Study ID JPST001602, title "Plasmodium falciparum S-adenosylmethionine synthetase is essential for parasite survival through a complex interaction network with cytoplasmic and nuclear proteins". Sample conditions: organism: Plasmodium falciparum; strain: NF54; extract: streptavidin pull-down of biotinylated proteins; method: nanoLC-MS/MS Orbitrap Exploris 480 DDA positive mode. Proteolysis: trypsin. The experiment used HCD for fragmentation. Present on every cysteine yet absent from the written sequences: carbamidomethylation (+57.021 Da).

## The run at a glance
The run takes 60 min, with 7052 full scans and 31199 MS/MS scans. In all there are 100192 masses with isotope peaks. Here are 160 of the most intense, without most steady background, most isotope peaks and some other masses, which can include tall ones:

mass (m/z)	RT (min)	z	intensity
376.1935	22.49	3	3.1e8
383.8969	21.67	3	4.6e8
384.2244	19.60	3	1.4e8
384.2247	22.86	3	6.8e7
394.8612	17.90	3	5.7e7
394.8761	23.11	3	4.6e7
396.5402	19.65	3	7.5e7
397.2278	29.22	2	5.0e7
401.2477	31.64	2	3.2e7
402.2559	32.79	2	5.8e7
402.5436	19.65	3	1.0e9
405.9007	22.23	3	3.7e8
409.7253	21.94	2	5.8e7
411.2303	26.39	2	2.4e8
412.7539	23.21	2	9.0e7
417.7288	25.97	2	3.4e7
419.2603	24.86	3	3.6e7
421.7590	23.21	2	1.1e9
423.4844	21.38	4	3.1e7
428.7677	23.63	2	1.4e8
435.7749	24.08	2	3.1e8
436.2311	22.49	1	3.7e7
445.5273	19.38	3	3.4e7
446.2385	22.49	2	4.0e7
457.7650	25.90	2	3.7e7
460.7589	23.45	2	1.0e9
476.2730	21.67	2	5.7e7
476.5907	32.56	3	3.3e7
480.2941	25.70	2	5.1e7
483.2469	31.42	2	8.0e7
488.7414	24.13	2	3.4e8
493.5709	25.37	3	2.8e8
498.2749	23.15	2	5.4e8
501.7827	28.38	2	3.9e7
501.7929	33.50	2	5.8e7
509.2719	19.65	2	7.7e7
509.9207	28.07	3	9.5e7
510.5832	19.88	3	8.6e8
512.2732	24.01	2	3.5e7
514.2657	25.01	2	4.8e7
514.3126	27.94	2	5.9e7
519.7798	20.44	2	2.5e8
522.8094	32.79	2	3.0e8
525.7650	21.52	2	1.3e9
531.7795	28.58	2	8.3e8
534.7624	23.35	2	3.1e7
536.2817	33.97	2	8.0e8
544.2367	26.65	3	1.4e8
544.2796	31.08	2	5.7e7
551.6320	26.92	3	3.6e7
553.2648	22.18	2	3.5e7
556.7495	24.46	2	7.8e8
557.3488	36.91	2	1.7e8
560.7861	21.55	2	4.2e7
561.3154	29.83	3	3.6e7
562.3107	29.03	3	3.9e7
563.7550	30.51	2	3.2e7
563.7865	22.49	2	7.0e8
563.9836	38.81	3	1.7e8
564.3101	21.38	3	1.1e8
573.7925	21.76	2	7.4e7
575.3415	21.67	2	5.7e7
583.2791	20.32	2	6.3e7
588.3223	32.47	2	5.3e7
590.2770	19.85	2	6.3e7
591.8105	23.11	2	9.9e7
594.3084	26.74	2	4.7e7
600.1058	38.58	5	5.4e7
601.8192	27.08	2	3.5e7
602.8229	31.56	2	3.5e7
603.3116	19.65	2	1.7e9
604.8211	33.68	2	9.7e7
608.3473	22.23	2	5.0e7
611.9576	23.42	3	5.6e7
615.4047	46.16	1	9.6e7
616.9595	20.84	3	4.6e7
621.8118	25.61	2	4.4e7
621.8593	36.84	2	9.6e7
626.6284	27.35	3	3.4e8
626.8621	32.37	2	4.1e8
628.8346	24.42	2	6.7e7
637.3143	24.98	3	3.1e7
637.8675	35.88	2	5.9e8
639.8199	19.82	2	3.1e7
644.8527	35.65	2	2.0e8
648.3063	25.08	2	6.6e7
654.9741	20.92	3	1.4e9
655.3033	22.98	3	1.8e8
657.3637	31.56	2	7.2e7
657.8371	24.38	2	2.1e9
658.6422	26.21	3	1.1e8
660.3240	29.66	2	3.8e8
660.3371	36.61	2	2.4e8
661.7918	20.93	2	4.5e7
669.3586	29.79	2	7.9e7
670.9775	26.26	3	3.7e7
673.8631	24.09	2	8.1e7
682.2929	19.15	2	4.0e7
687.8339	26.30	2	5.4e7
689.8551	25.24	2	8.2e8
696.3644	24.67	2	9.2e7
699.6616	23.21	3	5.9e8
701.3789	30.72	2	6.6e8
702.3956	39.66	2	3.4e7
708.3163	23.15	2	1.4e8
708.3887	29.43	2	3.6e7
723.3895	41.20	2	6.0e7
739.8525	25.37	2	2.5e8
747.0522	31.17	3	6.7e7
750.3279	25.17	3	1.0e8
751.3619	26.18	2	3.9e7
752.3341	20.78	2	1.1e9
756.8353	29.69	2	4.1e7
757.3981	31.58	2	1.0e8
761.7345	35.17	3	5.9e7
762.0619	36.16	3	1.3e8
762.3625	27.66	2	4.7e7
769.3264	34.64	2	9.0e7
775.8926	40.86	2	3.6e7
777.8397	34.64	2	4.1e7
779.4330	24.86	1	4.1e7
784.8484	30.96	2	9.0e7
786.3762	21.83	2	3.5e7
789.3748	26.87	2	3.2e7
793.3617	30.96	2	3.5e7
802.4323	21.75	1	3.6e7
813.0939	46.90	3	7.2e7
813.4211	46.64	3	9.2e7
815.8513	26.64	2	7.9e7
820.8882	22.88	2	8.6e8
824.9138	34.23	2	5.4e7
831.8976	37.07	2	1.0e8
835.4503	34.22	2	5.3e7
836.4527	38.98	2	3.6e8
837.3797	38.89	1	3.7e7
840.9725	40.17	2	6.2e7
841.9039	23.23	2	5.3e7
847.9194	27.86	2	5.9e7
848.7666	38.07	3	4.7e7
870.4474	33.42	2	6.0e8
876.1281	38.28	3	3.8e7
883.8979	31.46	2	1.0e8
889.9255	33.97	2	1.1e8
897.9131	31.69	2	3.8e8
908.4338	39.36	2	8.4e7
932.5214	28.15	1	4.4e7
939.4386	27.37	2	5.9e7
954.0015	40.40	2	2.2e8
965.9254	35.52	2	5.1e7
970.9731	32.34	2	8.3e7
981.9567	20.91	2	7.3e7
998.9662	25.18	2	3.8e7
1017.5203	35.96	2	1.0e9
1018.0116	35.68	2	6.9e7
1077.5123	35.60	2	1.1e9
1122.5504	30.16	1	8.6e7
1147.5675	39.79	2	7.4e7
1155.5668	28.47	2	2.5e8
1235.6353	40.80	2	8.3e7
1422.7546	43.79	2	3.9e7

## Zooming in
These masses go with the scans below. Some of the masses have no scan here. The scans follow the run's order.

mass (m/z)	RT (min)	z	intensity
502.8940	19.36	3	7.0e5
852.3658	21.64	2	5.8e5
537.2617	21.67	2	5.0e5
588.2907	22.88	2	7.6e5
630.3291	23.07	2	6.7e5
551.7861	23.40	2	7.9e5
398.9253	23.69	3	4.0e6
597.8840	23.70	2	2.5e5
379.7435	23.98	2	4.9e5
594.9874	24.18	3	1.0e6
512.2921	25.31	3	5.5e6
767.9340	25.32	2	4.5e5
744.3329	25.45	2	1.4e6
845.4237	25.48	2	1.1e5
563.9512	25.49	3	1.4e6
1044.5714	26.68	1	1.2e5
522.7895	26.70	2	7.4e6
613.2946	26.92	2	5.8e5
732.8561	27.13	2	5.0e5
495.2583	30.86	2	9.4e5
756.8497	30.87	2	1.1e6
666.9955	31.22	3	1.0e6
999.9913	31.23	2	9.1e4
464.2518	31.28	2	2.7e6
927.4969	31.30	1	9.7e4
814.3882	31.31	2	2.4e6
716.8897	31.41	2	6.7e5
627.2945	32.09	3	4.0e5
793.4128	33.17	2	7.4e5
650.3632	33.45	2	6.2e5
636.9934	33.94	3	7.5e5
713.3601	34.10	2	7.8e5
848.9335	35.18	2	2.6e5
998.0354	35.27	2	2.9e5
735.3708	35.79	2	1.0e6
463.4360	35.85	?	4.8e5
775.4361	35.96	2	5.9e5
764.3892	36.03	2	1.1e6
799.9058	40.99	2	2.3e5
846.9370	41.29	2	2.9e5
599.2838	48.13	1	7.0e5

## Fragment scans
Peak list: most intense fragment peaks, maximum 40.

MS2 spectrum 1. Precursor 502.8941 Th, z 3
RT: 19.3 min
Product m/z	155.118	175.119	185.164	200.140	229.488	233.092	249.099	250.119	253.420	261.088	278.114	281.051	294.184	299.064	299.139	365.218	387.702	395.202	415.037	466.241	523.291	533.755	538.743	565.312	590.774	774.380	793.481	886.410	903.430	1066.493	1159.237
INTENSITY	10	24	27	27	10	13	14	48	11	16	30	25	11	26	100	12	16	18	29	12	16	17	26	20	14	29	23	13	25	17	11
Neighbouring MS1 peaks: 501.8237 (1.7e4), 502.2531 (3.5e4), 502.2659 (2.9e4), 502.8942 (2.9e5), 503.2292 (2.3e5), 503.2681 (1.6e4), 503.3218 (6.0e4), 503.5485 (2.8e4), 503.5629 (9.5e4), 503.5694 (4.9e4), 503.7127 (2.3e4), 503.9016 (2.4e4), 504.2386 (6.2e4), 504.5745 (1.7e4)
Best hit: YYNYENHSAAFK [confident]
Labelled peaks:
- 294.184: y2+
- 299.139: a2+
- 365.218: y3+
- 387.702: y7++
- 523.291: y5+
- 533.755: y9++
- 590.774: y10++
- 774.380: y7+
- 886.410: y8-NH3+
- 903.430: y8+
- 1066.493: y9+

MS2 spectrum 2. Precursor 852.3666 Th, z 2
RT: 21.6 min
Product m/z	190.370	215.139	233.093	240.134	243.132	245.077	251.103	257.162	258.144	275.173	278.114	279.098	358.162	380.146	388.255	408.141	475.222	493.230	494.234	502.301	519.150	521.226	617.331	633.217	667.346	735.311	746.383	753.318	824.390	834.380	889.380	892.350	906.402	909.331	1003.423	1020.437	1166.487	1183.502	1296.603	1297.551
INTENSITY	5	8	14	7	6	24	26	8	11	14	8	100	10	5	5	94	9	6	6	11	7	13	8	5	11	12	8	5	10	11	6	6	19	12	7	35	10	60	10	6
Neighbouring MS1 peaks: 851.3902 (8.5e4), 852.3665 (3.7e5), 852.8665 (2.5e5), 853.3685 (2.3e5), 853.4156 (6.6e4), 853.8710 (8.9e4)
Best hit: YDEIYNCEDNIQK [confident]
Labelled peaks:
- 245.077: int. DE
- 251.103: a2+
- 257.162: y2-H2O+
- 258.144: y2-NH3+
- 275.173: y2+
- 278.114: int. YN
- 279.098: b2+
- 358.162: int. DEI
- 380.146: a3+
- 388.255: y3+
- 408.141: b3+
- 493.230: a4+
- 502.301: y4+
- 519.150: int. NCED
- 521.226: b4+
- 617.331: y5+
- 889.380: y7-NH3+
- 906.402: y7+
- 1003.423: y8-NH3+
- 1020.437: y8+
- 1166.487: y9-NH3+
- 1183.502: y9+
- 1296.603: y10+

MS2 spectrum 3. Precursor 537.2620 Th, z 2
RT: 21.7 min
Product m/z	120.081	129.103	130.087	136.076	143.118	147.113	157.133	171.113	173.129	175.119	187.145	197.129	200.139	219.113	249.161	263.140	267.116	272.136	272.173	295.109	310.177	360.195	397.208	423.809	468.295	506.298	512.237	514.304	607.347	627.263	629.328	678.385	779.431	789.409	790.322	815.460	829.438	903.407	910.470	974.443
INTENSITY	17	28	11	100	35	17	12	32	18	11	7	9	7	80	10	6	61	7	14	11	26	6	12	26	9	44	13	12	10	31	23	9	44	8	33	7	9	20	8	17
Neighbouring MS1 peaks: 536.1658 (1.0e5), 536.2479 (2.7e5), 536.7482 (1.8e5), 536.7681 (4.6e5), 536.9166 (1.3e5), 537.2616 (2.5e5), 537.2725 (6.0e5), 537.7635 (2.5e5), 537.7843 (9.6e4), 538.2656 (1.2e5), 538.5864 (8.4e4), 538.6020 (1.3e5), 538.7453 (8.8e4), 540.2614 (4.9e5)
Best hit: VALYN(+0.98)DSYK [confident]
Labelled peaks:
- 129.103: y1-H2O+
- 130.087: y1-NH3+
- 136.076: imm Y
- 143.118: a2+
- 147.113: y1+
- 171.113: b2+
- 310.177: y2+
- 397.208: y3+
- 512.237: y4+
- 627.263: y5+
- 790.322: y6+
- 903.407: y7+
- 974.443: y8+

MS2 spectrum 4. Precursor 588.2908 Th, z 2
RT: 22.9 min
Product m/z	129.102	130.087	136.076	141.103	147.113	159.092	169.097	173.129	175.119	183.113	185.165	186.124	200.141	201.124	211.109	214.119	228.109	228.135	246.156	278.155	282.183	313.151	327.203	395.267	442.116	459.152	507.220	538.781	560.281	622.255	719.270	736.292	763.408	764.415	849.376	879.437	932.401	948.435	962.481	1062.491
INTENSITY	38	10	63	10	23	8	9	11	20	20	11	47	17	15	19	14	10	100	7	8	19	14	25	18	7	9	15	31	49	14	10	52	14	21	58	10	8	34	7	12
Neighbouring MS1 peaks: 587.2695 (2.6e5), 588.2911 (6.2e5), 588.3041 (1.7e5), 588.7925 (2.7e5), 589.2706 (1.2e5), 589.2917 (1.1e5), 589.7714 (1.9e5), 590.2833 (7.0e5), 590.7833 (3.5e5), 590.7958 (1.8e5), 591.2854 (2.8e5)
Best hit: LNVINDNDMK [confident]
Labelled peaks:
- 129.102: y1-H2O+
- 130.087: y1-NH3+
- 147.113: y1+
- 186.124: int. NV-CO
- 200.141: a2+
- 211.109: b2-NH3+
- 214.119: int. NV
- 228.135: b2+
- 278.155: y2+
- 327.203: b3+
- 507.220: y4+
- 622.255: y5+
- 719.270: y6-NH3+
- 736.292: y6+
- 849.376: y7+
- 948.435: y8+
- 1062.491: y9+

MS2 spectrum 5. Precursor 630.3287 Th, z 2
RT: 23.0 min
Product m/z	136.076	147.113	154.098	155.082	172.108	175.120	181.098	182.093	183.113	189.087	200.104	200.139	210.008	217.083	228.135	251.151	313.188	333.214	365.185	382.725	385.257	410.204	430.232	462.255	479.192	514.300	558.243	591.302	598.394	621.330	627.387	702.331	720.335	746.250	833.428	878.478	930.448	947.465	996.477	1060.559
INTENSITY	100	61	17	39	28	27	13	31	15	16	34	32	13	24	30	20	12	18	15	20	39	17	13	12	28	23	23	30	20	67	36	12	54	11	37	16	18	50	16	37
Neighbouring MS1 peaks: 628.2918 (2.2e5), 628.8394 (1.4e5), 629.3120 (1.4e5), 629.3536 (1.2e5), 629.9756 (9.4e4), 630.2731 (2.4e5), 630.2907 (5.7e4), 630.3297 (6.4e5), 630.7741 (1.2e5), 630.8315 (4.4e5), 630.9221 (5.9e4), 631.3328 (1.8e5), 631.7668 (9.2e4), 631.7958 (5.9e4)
Best hit: QALNLEEESVK [confident]
Labelled peaks:
- 147.113: y1+
- 172.108: a2+
- 182.093: b2-H2O+
- 189.087: int. ES-CO
- 200.104: b2+
- 200.139: int. LN-CO
- 217.083: int. ES
- 228.135: int. LN
- 313.188: b3+
- 333.214: y3+
- 410.204: b4-NH3+
- 462.255: y4+
- 591.302: y5+
- 621.330: precursor-H2O++
- 702.331: y6-H2O+
- 720.335: y6+
- 833.428: y7+
- 930.448: y8-NH3+
- 947.465: y8+
- 996.477: b9-H2O+
- 1060.559: y9+

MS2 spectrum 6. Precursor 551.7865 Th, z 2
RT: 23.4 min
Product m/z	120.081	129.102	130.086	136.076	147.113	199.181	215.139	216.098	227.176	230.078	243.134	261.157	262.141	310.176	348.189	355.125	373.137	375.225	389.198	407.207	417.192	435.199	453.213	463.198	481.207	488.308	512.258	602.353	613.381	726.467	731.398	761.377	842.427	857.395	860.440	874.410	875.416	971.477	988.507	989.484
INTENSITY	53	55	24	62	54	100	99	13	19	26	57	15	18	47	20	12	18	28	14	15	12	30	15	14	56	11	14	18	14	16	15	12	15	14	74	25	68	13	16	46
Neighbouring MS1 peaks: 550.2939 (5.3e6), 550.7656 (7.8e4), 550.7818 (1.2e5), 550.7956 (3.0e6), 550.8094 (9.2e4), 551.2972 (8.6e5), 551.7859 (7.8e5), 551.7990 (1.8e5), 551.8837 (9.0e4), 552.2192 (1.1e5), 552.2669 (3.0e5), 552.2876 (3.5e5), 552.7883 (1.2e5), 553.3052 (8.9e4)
Best hit: LEEENILDK [confident]
Labelled peaks:
- 129.102: y1-H2O+
- 130.086: y1-NH3+
- 147.113: y1+
- 215.139: a2+
- 243.134: b2+
- 262.141: y2+
- 355.125: int. EEN-H2O
- 373.137: int. EEN
- 375.225: y3+
- 488.308: y4+
- 602.353: y5+
- 731.398: y6+
- 842.427: y7-H2O+
- 860.440: y7+
- 971.477: y8-H2O+
- 989.484: y8+

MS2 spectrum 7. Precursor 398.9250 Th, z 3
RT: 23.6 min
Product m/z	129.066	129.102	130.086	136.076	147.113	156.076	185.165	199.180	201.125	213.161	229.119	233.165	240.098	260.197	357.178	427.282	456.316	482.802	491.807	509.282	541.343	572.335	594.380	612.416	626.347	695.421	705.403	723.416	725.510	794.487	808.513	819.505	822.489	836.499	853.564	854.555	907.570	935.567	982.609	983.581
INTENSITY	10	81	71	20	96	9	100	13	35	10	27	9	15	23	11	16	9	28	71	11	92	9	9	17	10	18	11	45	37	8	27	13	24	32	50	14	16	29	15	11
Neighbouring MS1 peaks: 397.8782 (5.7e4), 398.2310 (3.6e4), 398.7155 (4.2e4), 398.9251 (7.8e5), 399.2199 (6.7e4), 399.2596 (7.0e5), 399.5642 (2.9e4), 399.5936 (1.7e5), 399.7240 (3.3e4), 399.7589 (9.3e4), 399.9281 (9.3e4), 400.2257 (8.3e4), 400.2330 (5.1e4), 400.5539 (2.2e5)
Best hit: IVEQIRPVIK [confident]
Labelled peaks:
- 129.102: y1-H2O+
- 130.086: y1-NH3+
- 147.113: y1+
- 185.165: a2+
- 201.125: int. VE-CO
- 213.161: b2+
- 229.119: int. VE
- 260.197: y2+
- 357.178: int. VEQ
- 427.282: y7++
- 456.316: y4+
- 482.802: y8-H2O++
- 491.807: y8++
- 541.343: y9++
- 612.416: y5+
- 725.510: y6+
- 836.499: b7+
- 853.564: y7+
- 907.570: a8+
- 935.567: b8+
- 982.609: y8+

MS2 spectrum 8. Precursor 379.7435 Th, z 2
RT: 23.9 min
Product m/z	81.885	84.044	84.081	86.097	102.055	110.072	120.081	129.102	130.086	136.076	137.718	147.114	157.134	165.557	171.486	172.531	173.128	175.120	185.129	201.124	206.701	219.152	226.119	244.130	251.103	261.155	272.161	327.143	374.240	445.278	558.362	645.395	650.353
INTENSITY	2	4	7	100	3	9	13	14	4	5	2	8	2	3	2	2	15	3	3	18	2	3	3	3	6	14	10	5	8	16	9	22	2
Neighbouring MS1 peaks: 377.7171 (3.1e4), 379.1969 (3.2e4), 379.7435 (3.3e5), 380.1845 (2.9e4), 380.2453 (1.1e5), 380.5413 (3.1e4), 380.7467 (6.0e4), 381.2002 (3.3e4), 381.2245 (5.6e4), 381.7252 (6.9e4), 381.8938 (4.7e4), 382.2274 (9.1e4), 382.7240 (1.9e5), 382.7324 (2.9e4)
Best hit: ISIALNK [confident]
Labelled peaks:
- 84.081: imm K-NH3
- 86.097: imm L/I
- 129.102: y1-H2O+
- 130.086: y1-NH3+
- 147.114: y1+
- 157.134: int. IA-CO
- 173.128: a2+
- 185.129: int. IA
- 201.124: b2+
- 244.130: y2-NH3+
- 261.155: y2+
- 272.161: int. SIA
- 374.240: y3+
- 445.278: y4+
- 558.362: y5+
- 645.395: y6+

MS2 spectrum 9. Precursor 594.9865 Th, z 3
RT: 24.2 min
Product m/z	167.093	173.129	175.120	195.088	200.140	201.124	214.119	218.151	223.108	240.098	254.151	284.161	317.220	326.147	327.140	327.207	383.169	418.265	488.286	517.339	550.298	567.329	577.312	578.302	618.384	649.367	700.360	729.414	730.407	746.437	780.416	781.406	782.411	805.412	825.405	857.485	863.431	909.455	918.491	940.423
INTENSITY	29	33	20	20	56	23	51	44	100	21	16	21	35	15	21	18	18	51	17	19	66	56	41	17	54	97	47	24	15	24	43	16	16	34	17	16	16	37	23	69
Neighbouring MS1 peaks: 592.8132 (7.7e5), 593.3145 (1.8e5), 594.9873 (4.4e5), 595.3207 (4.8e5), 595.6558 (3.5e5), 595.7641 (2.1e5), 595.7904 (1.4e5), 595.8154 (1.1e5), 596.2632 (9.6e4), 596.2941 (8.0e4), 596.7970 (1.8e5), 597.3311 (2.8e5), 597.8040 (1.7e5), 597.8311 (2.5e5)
Best hit: VAIHEVMEQQTVTVAK [confident]
Labelled peaks:
- 200.140: y2-H2O+
- 201.124: y2-NH3+
- 218.151: y2+
- 317.220: y3+
- 418.265: y4+
- 517.339: y5+
- 550.298: b5+
- 618.384: y6+
- 649.367: b6+
- 729.414: y7-NH3+
- 746.437: y7+
- 780.416: b7+
- 857.485: y8-NH3+
- 909.455: b8+

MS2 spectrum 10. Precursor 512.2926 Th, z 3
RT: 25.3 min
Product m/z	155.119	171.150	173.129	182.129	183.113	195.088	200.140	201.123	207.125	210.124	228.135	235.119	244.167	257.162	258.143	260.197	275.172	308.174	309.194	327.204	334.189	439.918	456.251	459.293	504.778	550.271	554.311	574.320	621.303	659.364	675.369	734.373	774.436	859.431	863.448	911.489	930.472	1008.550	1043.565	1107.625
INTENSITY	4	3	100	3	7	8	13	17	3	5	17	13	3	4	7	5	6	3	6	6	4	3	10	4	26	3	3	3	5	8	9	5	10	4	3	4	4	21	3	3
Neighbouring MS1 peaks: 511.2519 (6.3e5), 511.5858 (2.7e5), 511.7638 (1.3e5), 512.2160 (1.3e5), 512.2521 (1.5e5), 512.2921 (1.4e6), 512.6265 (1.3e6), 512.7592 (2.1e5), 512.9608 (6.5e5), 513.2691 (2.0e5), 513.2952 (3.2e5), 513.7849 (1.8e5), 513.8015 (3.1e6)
Best hit: TVQVVPHVTDAIQK [confident]
Labelled peaks:
- 173.129: a2+
- 183.113: b2-H2O+
- 200.140: int. VQ-CO
- 201.123: b2+
- 207.125: int. PH-CO
- 228.135: int. VQ
- 235.119: int. PH
- 257.162: y2-H2O+
- 258.143: y2-NH3+
- 275.172: y2+
- 327.204: int. VQV
- 334.189: int. VPH
- 456.251: y8++
- 459.293: y4+
- 504.778: y9++
- 554.311: y10++
- 574.320: y5+
- 621.303: int. PHVTDA
- 659.364: y12-NH3++
- 675.369: y6+
- 774.436: y7+
- 911.489: y8+
- 1008.550: y9+
- 1107.625: y10+

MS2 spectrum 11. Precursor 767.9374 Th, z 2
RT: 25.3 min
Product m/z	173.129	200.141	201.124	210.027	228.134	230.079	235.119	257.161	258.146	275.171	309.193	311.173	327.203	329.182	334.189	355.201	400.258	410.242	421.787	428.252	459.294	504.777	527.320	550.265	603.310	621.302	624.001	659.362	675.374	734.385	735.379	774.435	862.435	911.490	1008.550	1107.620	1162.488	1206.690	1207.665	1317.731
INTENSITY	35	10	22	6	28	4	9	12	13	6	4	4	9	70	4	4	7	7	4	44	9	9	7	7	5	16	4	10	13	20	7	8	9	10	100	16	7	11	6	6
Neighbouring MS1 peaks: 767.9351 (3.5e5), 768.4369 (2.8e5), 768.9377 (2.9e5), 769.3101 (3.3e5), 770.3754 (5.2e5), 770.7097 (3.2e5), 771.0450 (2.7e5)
The same neutral mass as scan 10, in a different charge state and at about the same time. The peaks in common include that scan's y2+, y4+, y6+, y7+, y8+, y9+, y9++ and y10+.
Best hit: TVQVVPHVTDAIQK [confident]
Labelled peaks:
- 173.129: a2+
- 200.141: int. VQ-CO
- 201.124: b2+
- 228.134: int. VQ
- 235.119: int. PH
- 257.161: y2-H2O+
- 258.146: y2-NH3+
- 275.171: y2+
- 311.173: b3-H2O+
- 327.203: int. VQV
- 329.182: b3+
- 334.189: int. VPH
- 400.258: a4+
- 410.242: b4-H2O+
- 428.252: b4+
- 459.294: y4+
- 504.777: y9++
- 527.320: b5+
- 550.265: int. PHVTD
- 621.302: int. PHVTDA
- 659.362: y12-NH3++
- 675.374: y6+
- 774.435: y7+
- 911.490: y8+
- 1008.550: y9+
- 1107.620: y10+
- 1206.690: y11+
- 1317.731: y12-NH3+

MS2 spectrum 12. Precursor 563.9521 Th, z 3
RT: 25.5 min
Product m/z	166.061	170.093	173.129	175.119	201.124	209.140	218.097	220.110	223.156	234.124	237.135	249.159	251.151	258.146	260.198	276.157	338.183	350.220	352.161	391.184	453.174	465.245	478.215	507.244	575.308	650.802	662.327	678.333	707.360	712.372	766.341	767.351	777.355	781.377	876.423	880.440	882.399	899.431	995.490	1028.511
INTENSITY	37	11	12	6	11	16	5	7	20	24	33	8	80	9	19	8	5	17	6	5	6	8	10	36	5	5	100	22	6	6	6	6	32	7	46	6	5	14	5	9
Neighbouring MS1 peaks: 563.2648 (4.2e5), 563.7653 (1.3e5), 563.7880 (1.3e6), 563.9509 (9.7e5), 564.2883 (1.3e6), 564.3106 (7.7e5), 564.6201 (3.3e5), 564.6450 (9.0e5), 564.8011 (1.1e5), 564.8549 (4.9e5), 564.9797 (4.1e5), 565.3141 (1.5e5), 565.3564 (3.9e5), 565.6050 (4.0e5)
Best hit: IYLHENEISLSDEK [probable]
Labelled peaks:
- 249.159: a2+
- 258.146: y2-H2O+
- 276.157: y2+
- 391.184: y3+
- 478.215: y4+
- 650.802: y11++
- 678.333: y6+
- 882.399: b7-NH3+
- 899.431: b7+
- 995.490: b8-NH3+

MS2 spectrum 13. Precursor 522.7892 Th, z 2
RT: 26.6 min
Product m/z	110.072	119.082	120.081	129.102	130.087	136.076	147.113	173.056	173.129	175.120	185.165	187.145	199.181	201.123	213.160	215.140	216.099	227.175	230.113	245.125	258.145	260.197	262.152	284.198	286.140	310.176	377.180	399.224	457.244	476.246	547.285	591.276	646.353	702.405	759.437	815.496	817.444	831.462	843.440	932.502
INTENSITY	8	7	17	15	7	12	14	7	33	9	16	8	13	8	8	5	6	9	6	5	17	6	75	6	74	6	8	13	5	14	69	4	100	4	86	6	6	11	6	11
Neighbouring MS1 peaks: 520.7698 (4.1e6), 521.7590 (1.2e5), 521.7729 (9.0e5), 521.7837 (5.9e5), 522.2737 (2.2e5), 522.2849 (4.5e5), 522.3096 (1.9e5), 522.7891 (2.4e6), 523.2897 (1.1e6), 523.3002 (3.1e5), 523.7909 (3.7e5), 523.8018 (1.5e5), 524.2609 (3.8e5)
Best hit: DGIIVAVDSR [confident]
Labelled peaks:
- 173.056: b2+
- 175.120: y1+
- 185.165: int. IV-CO
- 199.181: int. II-CO
- 213.160: int. IV
- 227.175: int. II
- 245.125: y2-NH3+
- 258.145: a3+
- 262.152: y2+
- 284.198: int. GII
- 286.140: b3+
- 377.180: y3+
- 399.224: b4+
- 476.246: y4+
- 547.285: y5+
- 646.353: y6+
- 759.437: y7+

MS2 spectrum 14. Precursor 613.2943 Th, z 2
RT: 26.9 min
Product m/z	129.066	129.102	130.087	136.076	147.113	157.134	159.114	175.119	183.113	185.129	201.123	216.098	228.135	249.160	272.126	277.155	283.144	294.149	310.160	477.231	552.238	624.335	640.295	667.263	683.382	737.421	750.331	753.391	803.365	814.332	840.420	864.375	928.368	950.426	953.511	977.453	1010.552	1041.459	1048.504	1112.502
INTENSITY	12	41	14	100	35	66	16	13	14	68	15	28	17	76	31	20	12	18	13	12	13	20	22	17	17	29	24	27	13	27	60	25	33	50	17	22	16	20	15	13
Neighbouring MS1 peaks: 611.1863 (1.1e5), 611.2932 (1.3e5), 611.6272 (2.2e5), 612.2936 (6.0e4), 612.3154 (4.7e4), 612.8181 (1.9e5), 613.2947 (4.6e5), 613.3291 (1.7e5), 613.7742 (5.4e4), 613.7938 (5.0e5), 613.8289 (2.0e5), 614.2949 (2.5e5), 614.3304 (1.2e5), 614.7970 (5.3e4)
Best hit: IALNFDEEM(+15.99)K [confident]
Labelled peaks:
- 129.102: y1-H2O+
- 130.087: y1-NH3+
- 147.113: y1+
- 157.134: a2+
- 185.129: b2+
- 294.149: y2+
- 552.238: y4+
- 667.263: y5+
- 750.331: y6-CH4SO+
- 814.332: y6+
- 864.375: y7-CH4SO+
- 928.368: y7+
- 1041.459: y8+
- 1048.504: y9-CH4SO+
- 1112.502: y9+

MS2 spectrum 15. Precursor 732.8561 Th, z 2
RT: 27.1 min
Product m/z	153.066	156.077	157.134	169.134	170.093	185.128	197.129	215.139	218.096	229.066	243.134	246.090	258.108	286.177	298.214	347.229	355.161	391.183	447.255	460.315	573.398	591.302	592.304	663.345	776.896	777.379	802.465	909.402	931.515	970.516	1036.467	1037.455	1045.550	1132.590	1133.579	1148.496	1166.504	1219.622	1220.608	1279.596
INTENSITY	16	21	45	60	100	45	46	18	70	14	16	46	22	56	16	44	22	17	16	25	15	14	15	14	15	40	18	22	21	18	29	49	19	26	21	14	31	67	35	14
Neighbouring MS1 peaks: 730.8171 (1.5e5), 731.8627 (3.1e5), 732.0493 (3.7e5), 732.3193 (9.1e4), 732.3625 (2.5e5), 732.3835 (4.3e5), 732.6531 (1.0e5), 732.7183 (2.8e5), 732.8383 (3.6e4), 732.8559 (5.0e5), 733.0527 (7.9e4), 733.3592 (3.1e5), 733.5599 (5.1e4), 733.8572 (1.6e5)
Best hit: NMSSNENDIISLK [confident]
Labelled peaks:
- 218.096: a2+
- 229.066: b2-NH3+
- 246.090: b2+
- 347.229: y3+
- 460.315: y4+
- 573.398: y5+
- 802.465: y7+
- 931.515: y8+
- 1045.550: y9+
- 1132.590: y10+
- 1219.622: y11+
Further peaks fit a co-eluting peptide: ALIEGAMGESIDEK/2 at m/z 731.86, with b2+ 185.128, b3+ 298.214, y3+ 391.183, y5+ 591.302, y10+ 1036.467

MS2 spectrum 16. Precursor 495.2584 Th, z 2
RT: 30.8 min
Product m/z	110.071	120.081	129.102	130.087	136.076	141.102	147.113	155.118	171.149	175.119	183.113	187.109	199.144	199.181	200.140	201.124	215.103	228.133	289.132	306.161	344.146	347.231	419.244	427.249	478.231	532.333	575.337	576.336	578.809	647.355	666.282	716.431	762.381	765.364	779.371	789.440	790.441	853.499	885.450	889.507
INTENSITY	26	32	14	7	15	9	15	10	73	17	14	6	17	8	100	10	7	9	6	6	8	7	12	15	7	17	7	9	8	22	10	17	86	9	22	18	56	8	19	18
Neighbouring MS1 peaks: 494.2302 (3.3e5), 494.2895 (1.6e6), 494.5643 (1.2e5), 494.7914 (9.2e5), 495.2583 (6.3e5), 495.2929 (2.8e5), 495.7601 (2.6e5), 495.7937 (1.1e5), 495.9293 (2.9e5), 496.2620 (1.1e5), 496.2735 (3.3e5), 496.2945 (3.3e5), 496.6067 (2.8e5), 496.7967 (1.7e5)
Best hit: NIDDILMR [confident]
Labelled peaks:
- 175.119: y1+
- 200.140: a2+
- 228.133: b2+
- 289.132: y2-NH3+
- 306.161: y2+
- 344.146: int. IDD
- 419.244: y3+
- 532.333: y4+
- 647.355: y5+
- 762.381: y6+

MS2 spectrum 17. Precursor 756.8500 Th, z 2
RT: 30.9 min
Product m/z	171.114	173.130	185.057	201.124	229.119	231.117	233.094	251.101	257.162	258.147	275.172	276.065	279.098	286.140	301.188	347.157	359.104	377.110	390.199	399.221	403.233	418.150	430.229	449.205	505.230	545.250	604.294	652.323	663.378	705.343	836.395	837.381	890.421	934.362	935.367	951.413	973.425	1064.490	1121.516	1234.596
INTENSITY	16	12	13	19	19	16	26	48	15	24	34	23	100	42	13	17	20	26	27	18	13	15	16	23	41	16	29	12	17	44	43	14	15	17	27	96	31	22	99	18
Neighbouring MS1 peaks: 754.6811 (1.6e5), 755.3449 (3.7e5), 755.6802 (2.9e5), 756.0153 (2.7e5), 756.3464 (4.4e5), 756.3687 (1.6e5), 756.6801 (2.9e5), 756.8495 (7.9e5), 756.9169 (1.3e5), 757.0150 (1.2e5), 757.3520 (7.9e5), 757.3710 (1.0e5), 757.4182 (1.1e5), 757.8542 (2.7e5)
Best hit: YDLGLDMTVDDQK [confident]
Labelled peaks:
- 171.114: int. LG
- 173.130: int. TV-CO
- 201.124: int. TV
- 229.119: int. DL
- 233.094: int. MT
- 251.101: a2+
- 257.162: y2-H2O+
- 258.147: y2-NH3+
- 275.172: y2+
- 279.098: b2+
- 286.140: int. DLG
- 390.199: y3+
- 399.221: int. DLGL
- 449.205: b4+
- 505.230: y4+
- 604.294: y5+
- 705.343: y6+
- 951.413: y8+
- 1064.490: y9+
- 1121.516: y10+
- 1234.596: y11+

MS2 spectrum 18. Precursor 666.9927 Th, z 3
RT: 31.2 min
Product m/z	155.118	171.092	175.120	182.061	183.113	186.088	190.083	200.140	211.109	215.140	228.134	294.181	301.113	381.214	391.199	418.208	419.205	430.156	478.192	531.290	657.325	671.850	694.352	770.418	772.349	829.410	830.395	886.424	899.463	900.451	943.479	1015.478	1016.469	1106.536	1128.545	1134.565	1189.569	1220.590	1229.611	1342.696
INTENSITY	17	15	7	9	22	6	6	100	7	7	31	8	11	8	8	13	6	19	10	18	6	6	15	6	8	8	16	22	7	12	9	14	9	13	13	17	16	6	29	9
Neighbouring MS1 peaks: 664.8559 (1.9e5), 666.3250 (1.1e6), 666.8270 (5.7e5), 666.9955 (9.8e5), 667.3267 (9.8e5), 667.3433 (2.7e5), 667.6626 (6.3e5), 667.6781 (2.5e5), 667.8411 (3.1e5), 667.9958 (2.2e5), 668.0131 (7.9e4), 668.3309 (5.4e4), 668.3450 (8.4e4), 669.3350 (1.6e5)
Best hit: NIDGQEITIDKDFESFK [confident]
Labelled peaks:
- 186.088: int. GQ
- 200.140: a2+
- 211.109: b2-NH3+
- 215.140: int. IT
- 228.134: b2+
- 294.181: y2+
- 301.113: int. DGQ
- 381.214: y3+
- 391.199: int. KDF
- 430.156: int. DGQE
- 657.325: y5+
- 671.850: y11++
- 772.349: y6+
- 886.424: y15++
- 900.451: y7+
- 1015.478: y8+
- 1128.545: y9+
- 1229.611: y10+
- 1342.696: y11+

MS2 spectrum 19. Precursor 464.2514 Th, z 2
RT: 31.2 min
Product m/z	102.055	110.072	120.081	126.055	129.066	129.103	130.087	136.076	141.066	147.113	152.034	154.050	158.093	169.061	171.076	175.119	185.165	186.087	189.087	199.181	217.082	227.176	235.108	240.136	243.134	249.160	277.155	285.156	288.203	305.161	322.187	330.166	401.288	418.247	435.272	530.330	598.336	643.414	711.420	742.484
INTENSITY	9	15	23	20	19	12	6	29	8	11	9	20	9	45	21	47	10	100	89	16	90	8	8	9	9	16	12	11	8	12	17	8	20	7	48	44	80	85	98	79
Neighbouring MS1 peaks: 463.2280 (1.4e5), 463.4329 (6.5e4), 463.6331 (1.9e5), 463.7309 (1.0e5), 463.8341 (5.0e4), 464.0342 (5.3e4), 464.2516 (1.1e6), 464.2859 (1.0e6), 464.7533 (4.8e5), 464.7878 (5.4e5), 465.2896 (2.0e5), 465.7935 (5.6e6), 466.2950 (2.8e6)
Best hit: SELYLFR [confident]
Labelled peaks:
- 102.055: imm E
- 120.081: imm F
- 136.076: imm Y
- 158.093: y1-NH3+
- 175.119: y1+
- 189.087: a2+
- 217.082: b2+
- 243.134: int. EL
- 249.160: int. LY-CO
- 277.155: int. LY
- 305.161: y2-NH3+
- 322.187: y2+
- 330.166: b3+
- 418.247: y3-NH3+
- 435.272: y3+
- 598.336: y4+
- 711.420: y5+
Further peaks fit a co-eluting peptide: GQVLELLR/2 at m/z 464.29, with b2+ 186.087, b3+ 285.156, y2+ 288.203, y3+ 401.288, y4+ 530.330, y5+ 643.414, y6+ 742.484

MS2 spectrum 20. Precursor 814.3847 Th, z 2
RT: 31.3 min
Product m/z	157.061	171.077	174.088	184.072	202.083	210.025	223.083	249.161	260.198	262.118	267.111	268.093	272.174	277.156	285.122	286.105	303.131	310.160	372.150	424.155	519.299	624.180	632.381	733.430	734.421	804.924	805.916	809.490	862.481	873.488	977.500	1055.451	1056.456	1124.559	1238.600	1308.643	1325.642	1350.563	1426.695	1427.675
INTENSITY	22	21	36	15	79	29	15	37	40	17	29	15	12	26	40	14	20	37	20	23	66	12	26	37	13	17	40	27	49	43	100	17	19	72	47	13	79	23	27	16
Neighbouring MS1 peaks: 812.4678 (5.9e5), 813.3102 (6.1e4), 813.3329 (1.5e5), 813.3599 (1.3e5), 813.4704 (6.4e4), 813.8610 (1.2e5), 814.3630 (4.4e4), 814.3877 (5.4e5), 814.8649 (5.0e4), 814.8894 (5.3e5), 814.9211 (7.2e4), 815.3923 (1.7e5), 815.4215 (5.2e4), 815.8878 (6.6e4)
Best hit: NSTSNFDETLCVLK [confident]
Labelled peaks:
- 174.088: a2+
- 184.072: b2-H2O+
- 202.083: b2+
- 260.198: y2+
- 262.118: int. NF
- 285.122: b3-H2O+
- 286.105: b3-NH3+
- 303.131: b3+
- 372.150: b4-H2O+
- 519.299: y4+
- 632.381: y5+
- 733.430: y6+
- 862.481: y7+
- 977.500: y8+
- 1124.559: y9+
- 1238.600: y10+
- 1325.642: y11+
- 1350.563: b12-H2O+
- 1426.695: y12+

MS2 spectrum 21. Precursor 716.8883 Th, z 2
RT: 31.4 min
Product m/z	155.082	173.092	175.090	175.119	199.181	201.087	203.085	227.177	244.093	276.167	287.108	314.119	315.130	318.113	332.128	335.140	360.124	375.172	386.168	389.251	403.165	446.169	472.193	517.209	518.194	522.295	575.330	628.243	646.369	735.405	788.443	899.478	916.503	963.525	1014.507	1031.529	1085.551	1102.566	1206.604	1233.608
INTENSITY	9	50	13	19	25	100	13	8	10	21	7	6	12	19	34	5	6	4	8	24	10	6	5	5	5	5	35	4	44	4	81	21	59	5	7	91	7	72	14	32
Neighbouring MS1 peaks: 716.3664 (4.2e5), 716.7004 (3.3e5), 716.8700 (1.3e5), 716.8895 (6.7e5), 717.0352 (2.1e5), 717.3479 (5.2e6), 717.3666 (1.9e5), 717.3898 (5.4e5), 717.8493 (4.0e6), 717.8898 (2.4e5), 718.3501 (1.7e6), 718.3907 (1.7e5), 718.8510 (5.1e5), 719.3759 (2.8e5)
Best hit: IIDQDINVEFVK [probable]
Labelled peaks:
- 199.181: a2+
- 227.177: b2+
- 522.295: y4+
- 735.405: y6+
- 963.525: y8+
- 1206.604: y10+
Further peaks fit a co-eluting peptide: AEMADQAAAWLTR/2 at m/z 717.35, with y1+ 175.119, b2+ 201.087, y2+ 276.167, b3+ 332.128, y3+ 389.251, b4+ 403.165, b5+ 518.194, y4+ 575.330, y5+ 646.369, y7+ 788.443, y8+ 916.503, y9+ 1031.529, y10+ 1102.566, y11+ 1233.608

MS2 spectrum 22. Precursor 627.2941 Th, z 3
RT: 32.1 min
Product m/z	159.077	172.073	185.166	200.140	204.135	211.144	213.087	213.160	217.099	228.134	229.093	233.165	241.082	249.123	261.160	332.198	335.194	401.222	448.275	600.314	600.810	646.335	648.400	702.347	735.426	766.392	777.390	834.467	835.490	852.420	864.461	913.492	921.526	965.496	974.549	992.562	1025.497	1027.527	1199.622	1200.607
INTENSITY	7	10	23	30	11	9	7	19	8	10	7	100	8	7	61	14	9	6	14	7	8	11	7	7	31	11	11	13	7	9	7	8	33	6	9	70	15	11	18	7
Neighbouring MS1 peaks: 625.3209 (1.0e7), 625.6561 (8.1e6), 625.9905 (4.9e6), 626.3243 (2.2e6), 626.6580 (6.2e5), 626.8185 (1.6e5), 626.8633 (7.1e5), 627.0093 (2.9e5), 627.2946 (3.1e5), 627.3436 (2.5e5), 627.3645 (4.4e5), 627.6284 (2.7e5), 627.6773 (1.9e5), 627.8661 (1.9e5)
Best hit: EENSEAGFHIWTFQGK [probable]
Labelled peaks:
- 204.135: y2+
- 241.082: b2-H2O+
- 332.198: y3+
- 646.335: y11++
- 702.347: y12-NH3++
- 766.392: y6+
Further peaks fit a co-eluting peptide: FLASVSTVLTSK/2 at m/z 626.86, with b2+ 261.160, y3+ 335.194, y4+ 448.275, y7+ 735.426, y9+ 921.526, y10+ 992.562

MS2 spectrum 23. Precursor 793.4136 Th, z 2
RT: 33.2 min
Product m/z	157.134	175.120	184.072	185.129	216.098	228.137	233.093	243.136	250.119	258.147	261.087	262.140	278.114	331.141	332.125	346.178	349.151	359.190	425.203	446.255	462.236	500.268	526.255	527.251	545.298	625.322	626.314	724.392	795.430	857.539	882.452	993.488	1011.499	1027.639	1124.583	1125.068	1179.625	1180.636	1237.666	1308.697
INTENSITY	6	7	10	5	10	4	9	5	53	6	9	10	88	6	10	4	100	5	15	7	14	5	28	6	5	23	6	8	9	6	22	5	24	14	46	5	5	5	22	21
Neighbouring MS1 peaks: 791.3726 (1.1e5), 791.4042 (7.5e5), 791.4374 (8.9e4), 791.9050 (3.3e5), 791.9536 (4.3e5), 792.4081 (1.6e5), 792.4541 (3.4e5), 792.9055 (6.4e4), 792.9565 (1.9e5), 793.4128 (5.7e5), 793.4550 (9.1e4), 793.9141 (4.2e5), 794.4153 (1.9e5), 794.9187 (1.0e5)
Best hit: NYAILESAVVTYDK [confident]
Labelled peaks:
- 157.134: int. AI-CO
- 185.129: int. AI
- 243.136: int. LE
- 250.119: a2+
- 258.147: int. SAV
- 261.087: b2-NH3+
- 262.140: y2+
- 278.114: b2+
- 331.141: b3-H2O+
- 332.125: b3-NH3+
- 349.151: b3+
- 425.203: y3+
- 462.236: b4+
- 526.255: y4+
- 625.322: y5+
- 724.392: y6+
- 795.430: y7+
- 882.452: y8+
- 993.488: y9-H2O+
- 1011.499: y9+
- 1124.583: y10+
- 1237.666: y11+
- 1308.697: y12+

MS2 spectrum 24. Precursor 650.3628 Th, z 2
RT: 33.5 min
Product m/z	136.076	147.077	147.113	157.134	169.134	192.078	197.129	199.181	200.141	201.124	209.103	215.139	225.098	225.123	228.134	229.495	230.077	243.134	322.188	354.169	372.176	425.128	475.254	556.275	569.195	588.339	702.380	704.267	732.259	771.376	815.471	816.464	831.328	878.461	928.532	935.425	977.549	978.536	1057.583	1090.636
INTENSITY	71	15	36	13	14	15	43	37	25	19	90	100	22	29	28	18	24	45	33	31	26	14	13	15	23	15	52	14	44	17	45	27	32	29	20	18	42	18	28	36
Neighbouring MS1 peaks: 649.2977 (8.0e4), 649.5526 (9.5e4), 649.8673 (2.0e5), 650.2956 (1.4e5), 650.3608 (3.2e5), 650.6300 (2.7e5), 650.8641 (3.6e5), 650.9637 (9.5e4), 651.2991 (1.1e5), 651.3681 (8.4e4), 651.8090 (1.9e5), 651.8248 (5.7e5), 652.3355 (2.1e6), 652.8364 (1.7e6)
Best hit: ELEIINIDNVK [confident]
Labelled peaks:
- 147.113: y1+
- 215.139: a2+
- 225.123: b2-H2O+
- 243.134: b2+
- 354.169: b3-H2O+
- 372.176: b3+
- 475.254: y4+
- 588.339: y5+
- 702.380: y6+
- 815.471: y7+
- 928.532: y8+
- 1057.583: y9+

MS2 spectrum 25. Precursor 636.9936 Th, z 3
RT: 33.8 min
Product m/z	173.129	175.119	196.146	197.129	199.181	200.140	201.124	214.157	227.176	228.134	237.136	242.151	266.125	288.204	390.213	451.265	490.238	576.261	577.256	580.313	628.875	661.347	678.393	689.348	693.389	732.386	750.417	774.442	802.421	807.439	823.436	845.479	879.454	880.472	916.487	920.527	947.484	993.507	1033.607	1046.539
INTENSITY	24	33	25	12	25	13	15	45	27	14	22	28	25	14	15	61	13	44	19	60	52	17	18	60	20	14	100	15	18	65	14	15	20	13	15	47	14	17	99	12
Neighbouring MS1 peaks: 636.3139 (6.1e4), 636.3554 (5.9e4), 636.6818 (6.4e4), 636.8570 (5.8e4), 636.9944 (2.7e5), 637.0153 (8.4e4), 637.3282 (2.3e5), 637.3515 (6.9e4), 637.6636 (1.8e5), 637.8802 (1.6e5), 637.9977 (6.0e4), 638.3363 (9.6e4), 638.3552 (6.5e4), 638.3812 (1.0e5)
Best hit: HQYFILNNEGIEYLR [confident]
Labelled peaks:
- 175.119: y1+
- 199.181: int. IL-CO
- 200.140: int. LN-CO
- 227.176: int. IL
- 228.134: int. LN
- 266.125: b2+
- 288.204: y2+
- 451.265: y3+
- 576.261: b4+
- 580.313: y4+
- 661.347: a5+
- 689.348: b5+
- 693.389: y5+
- 732.386: y12-NH3++
- 750.417: y6+
- 802.421: b6+
- 879.454: y7+
- 993.507: y8+
Further peaks fit a co-eluting peptide: QILLEQVYIR/2 at m/z 637.88, with b2+ 242.151, y5+ 678.393, y6+ 807.439, y7+ 920.527, y8+ 1033.607

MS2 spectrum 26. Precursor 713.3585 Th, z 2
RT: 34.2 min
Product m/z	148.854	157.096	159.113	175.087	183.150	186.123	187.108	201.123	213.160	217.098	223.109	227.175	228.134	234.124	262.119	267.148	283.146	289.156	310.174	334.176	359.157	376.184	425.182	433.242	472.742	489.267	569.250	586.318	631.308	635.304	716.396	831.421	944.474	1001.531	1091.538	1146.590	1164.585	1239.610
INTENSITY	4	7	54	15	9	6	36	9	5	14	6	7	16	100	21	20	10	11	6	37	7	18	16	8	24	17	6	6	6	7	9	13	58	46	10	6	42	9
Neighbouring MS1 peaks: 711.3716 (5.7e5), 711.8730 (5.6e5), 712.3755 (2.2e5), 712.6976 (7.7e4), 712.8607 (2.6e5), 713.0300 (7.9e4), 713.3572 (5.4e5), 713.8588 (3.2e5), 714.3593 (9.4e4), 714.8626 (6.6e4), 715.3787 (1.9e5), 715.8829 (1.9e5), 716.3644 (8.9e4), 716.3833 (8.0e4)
Best hit: NFYGLDNIINDK [confident]
Labelled peaks:
- 227.175: int. II
- 228.134: int. NI
- 234.124: a2+
- 262.119: b2+
- 334.176: int. YGL
- 359.157: y3-NH3+
- 376.184: y3+
- 425.182: b3+
- 489.267: y4+
- 716.396: y6+
- 831.421: y7+
- 1001.531: y9+
- 1146.590: y10-H2O+

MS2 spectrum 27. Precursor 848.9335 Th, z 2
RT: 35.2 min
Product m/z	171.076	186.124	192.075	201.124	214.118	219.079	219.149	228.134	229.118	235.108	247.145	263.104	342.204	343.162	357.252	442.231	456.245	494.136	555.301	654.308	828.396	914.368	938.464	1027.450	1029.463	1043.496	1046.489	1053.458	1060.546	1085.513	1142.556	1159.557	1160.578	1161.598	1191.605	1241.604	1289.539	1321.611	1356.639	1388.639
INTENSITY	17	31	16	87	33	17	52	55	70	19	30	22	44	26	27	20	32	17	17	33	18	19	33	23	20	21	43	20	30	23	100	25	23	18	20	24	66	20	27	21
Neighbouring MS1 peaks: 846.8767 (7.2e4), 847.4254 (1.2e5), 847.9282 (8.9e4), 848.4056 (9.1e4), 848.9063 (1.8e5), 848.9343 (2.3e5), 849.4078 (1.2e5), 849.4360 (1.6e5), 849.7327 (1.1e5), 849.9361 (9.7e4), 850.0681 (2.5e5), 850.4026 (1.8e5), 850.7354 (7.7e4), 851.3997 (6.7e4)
Best hit: DIINVGFGNLSYEQK [confident]
Labelled peaks:
- 201.124: a2+
- 229.118: b2+
- 342.204: b3+
- 456.245: b4+
- 654.308: y5+
- 938.464: y8+
- 1085.513: y9+
- 1142.556: y10+
- 1241.604: y11+
Further peaks fit a co-eluting peptide: DMSTLHDNLFDVISNNQNENVK/3 at m/z 849.73, with b8+ 914.368, b9+ 1027.450, y9+ 1046.489, b11+ 1289.539

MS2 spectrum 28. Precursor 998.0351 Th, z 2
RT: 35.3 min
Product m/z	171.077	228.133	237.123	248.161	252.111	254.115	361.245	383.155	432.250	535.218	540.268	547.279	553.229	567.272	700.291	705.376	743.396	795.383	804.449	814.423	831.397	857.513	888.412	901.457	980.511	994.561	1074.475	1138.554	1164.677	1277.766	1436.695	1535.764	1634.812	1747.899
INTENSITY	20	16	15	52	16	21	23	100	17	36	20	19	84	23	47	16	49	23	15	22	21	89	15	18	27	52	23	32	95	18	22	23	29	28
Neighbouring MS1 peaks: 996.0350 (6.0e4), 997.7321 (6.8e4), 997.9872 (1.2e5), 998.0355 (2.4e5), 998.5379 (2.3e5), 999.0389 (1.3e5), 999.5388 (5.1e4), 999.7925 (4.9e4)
Best hit: VN(-17.03)GESTFIGIHPSNVVLTK [likely]
Labelled peaks:
- 248.161: y2+
- 254.115: b3+
- 361.245: y3+
- 383.155: b4+
- 553.229: b6-H2O+
- 700.291: b7-H2O+
- 831.397: b8+
- 857.513: y8+
- 888.412: b9+
- 994.561: y9+
- 1138.554: b11+
- 1164.677: y11+
- 1277.766: y12+
- 1436.695: b14+
- 1535.764: b15+
- 1634.812: b16+
- 1747.899: b17+

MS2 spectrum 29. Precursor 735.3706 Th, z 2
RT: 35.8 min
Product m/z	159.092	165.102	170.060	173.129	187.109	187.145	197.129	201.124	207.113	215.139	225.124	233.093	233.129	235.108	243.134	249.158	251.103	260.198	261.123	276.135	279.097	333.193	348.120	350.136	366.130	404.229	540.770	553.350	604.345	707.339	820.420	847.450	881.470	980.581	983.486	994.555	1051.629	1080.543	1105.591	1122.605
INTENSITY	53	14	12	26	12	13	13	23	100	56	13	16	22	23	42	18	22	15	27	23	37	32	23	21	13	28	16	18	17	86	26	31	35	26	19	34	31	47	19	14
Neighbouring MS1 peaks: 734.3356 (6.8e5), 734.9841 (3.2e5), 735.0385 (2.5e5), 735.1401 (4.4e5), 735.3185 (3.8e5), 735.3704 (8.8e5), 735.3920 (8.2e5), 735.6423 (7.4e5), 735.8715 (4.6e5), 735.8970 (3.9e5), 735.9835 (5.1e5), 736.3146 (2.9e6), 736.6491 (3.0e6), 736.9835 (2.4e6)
Best hit: ELFPYLPNYEGK [probable]
Labelled peaks:
- 187.109: y2-NH3+
- 215.139: a2+
- 225.124: b2-H2O+
- 243.134: b2+
- 350.136: int. YEG
- 540.770: y9++
- 707.339: y6+
- 820.420: y7+
- 983.486: y8+
- 1080.543: y9+

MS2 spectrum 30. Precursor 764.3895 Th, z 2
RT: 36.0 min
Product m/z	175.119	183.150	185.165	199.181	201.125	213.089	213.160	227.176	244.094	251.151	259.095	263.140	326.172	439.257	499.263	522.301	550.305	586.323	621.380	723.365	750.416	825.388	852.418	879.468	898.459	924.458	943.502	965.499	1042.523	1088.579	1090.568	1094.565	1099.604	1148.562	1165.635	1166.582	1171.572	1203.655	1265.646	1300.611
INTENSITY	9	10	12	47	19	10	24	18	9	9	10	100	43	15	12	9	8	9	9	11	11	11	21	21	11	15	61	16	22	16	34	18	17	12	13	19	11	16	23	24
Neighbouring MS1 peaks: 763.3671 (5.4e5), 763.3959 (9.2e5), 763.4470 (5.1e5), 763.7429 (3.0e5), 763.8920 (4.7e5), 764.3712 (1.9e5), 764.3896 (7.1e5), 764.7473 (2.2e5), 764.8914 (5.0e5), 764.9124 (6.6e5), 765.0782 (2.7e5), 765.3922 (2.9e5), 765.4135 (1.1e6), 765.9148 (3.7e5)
Best hit: HLLETEELSNVPF [confident]
Labelled peaks:
- 251.151: b2+
- 263.140: y2+
- 723.365: b6+
- 852.418: b7+
- 965.499: b8+
- 1148.562: b10-H2O+
- 1166.582: b10+
- 1265.646: b11+

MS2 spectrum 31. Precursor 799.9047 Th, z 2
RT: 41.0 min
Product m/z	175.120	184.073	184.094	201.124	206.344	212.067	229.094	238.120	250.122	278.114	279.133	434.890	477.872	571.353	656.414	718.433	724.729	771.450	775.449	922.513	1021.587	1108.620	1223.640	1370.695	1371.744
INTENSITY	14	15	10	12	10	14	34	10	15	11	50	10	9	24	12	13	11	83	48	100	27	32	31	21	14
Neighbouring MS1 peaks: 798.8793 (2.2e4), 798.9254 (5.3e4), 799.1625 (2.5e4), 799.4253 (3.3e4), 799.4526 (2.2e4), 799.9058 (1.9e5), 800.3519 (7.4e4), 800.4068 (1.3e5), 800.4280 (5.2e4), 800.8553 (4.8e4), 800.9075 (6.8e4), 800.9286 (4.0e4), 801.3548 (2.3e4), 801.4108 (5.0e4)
Best hit: NNFDSVFGFPSIVR [confident]
Labelled peaks:
- 175.120: y1+
- 201.124: int. SI
- 212.067: b2-NH3+
- 229.094: b2+
- 571.353: y5+
- 718.433: y6+
- 775.449: y7+
- 922.513: y8+
- 1021.587: y9+
- 1108.620: y10+
- 1223.640: y11+
- 1370.695: y12+

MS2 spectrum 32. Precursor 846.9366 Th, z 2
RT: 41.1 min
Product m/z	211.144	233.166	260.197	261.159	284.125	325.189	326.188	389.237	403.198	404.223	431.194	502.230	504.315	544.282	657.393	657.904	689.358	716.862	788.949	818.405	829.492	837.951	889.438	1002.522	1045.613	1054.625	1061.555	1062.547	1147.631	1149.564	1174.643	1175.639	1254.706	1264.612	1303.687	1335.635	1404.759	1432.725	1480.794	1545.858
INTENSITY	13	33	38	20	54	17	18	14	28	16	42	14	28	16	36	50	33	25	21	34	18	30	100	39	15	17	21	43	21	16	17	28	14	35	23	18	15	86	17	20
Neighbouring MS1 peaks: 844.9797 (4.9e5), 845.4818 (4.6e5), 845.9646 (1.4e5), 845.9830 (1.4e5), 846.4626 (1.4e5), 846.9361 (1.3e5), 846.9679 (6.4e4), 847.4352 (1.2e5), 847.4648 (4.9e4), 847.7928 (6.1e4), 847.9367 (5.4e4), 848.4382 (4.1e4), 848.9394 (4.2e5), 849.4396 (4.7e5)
Best hit: IFPADFIAEGLDQTR [confident]
Labelled peaks:
- 233.166: a2+
- 261.159: b2+
- 284.125: int. PAD
- 404.223: y3+
- 431.194: int. FPAD
- 502.230: y4-NH3+
- 544.282: b5+
- 689.358: y6+
- 716.862: y13++
- 818.405: y7+
- 889.438: y8+
- 1002.522: y9+
- 1264.612: y11+
- 1335.635: y12+
- 1432.725: y13+

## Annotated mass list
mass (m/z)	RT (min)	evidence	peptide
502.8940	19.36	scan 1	YYNYENHSAAFK
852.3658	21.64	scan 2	YDEIYNCEDNIQK
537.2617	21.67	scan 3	VALYN(+0.98)DSYK
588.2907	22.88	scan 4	LNVINDNDMK
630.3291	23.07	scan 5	QALNLEEESVK
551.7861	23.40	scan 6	LEEENILDK
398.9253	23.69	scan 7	IVEQIRPVIK
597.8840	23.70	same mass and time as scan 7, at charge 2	IVEQIRPVIK
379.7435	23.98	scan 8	ISIALNK
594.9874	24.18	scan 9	VAIHEVMEQQTVTVAK
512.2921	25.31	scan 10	TVQVVPHVTDAIQK
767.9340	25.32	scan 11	TVQVVPHVTDAIQK
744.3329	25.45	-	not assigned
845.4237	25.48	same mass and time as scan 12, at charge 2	IYLHENEISLSDEK
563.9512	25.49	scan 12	IYLHENEISLSDEK
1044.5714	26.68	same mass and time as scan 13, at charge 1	DGIIVAVDSR
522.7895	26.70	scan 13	DGIIVAVDSR
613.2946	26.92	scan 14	IALNFDEEM(+15.99)K
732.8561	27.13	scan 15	NMSSNENDIISLK
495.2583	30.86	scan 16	NIDDILMR
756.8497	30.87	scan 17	YDLGLDMTVDDQK
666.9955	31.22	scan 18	NIDGQEITIDKDFESFK
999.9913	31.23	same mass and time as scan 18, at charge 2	NIDGQEITIDKDFESFK
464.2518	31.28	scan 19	SELYLFR
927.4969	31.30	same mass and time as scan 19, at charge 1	SELYLFR
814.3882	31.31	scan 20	NSTSNFDETLCVLK
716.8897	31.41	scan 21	IIDQDINVEFVK
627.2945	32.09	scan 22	EENSEAGFHIWTFQGK
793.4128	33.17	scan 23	NYAILESAVVTYDK
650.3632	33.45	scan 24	ELEIINIDNVK
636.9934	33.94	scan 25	HQYFILNNEGIEYLR
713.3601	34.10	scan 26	NFYGLDNIINDK
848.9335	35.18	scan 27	DIINVGFGNLSYEQK
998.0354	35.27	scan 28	VN(-17.03)GESTFIGIHPSNVVLTK (uncertain)
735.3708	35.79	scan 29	ELFPYLPNYEGK
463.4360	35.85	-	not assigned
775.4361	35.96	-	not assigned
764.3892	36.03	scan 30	HLLETEELSNVPF
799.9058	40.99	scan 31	NNFDSVFGFPSIVR
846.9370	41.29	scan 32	IFPADFIAEGLDQTR
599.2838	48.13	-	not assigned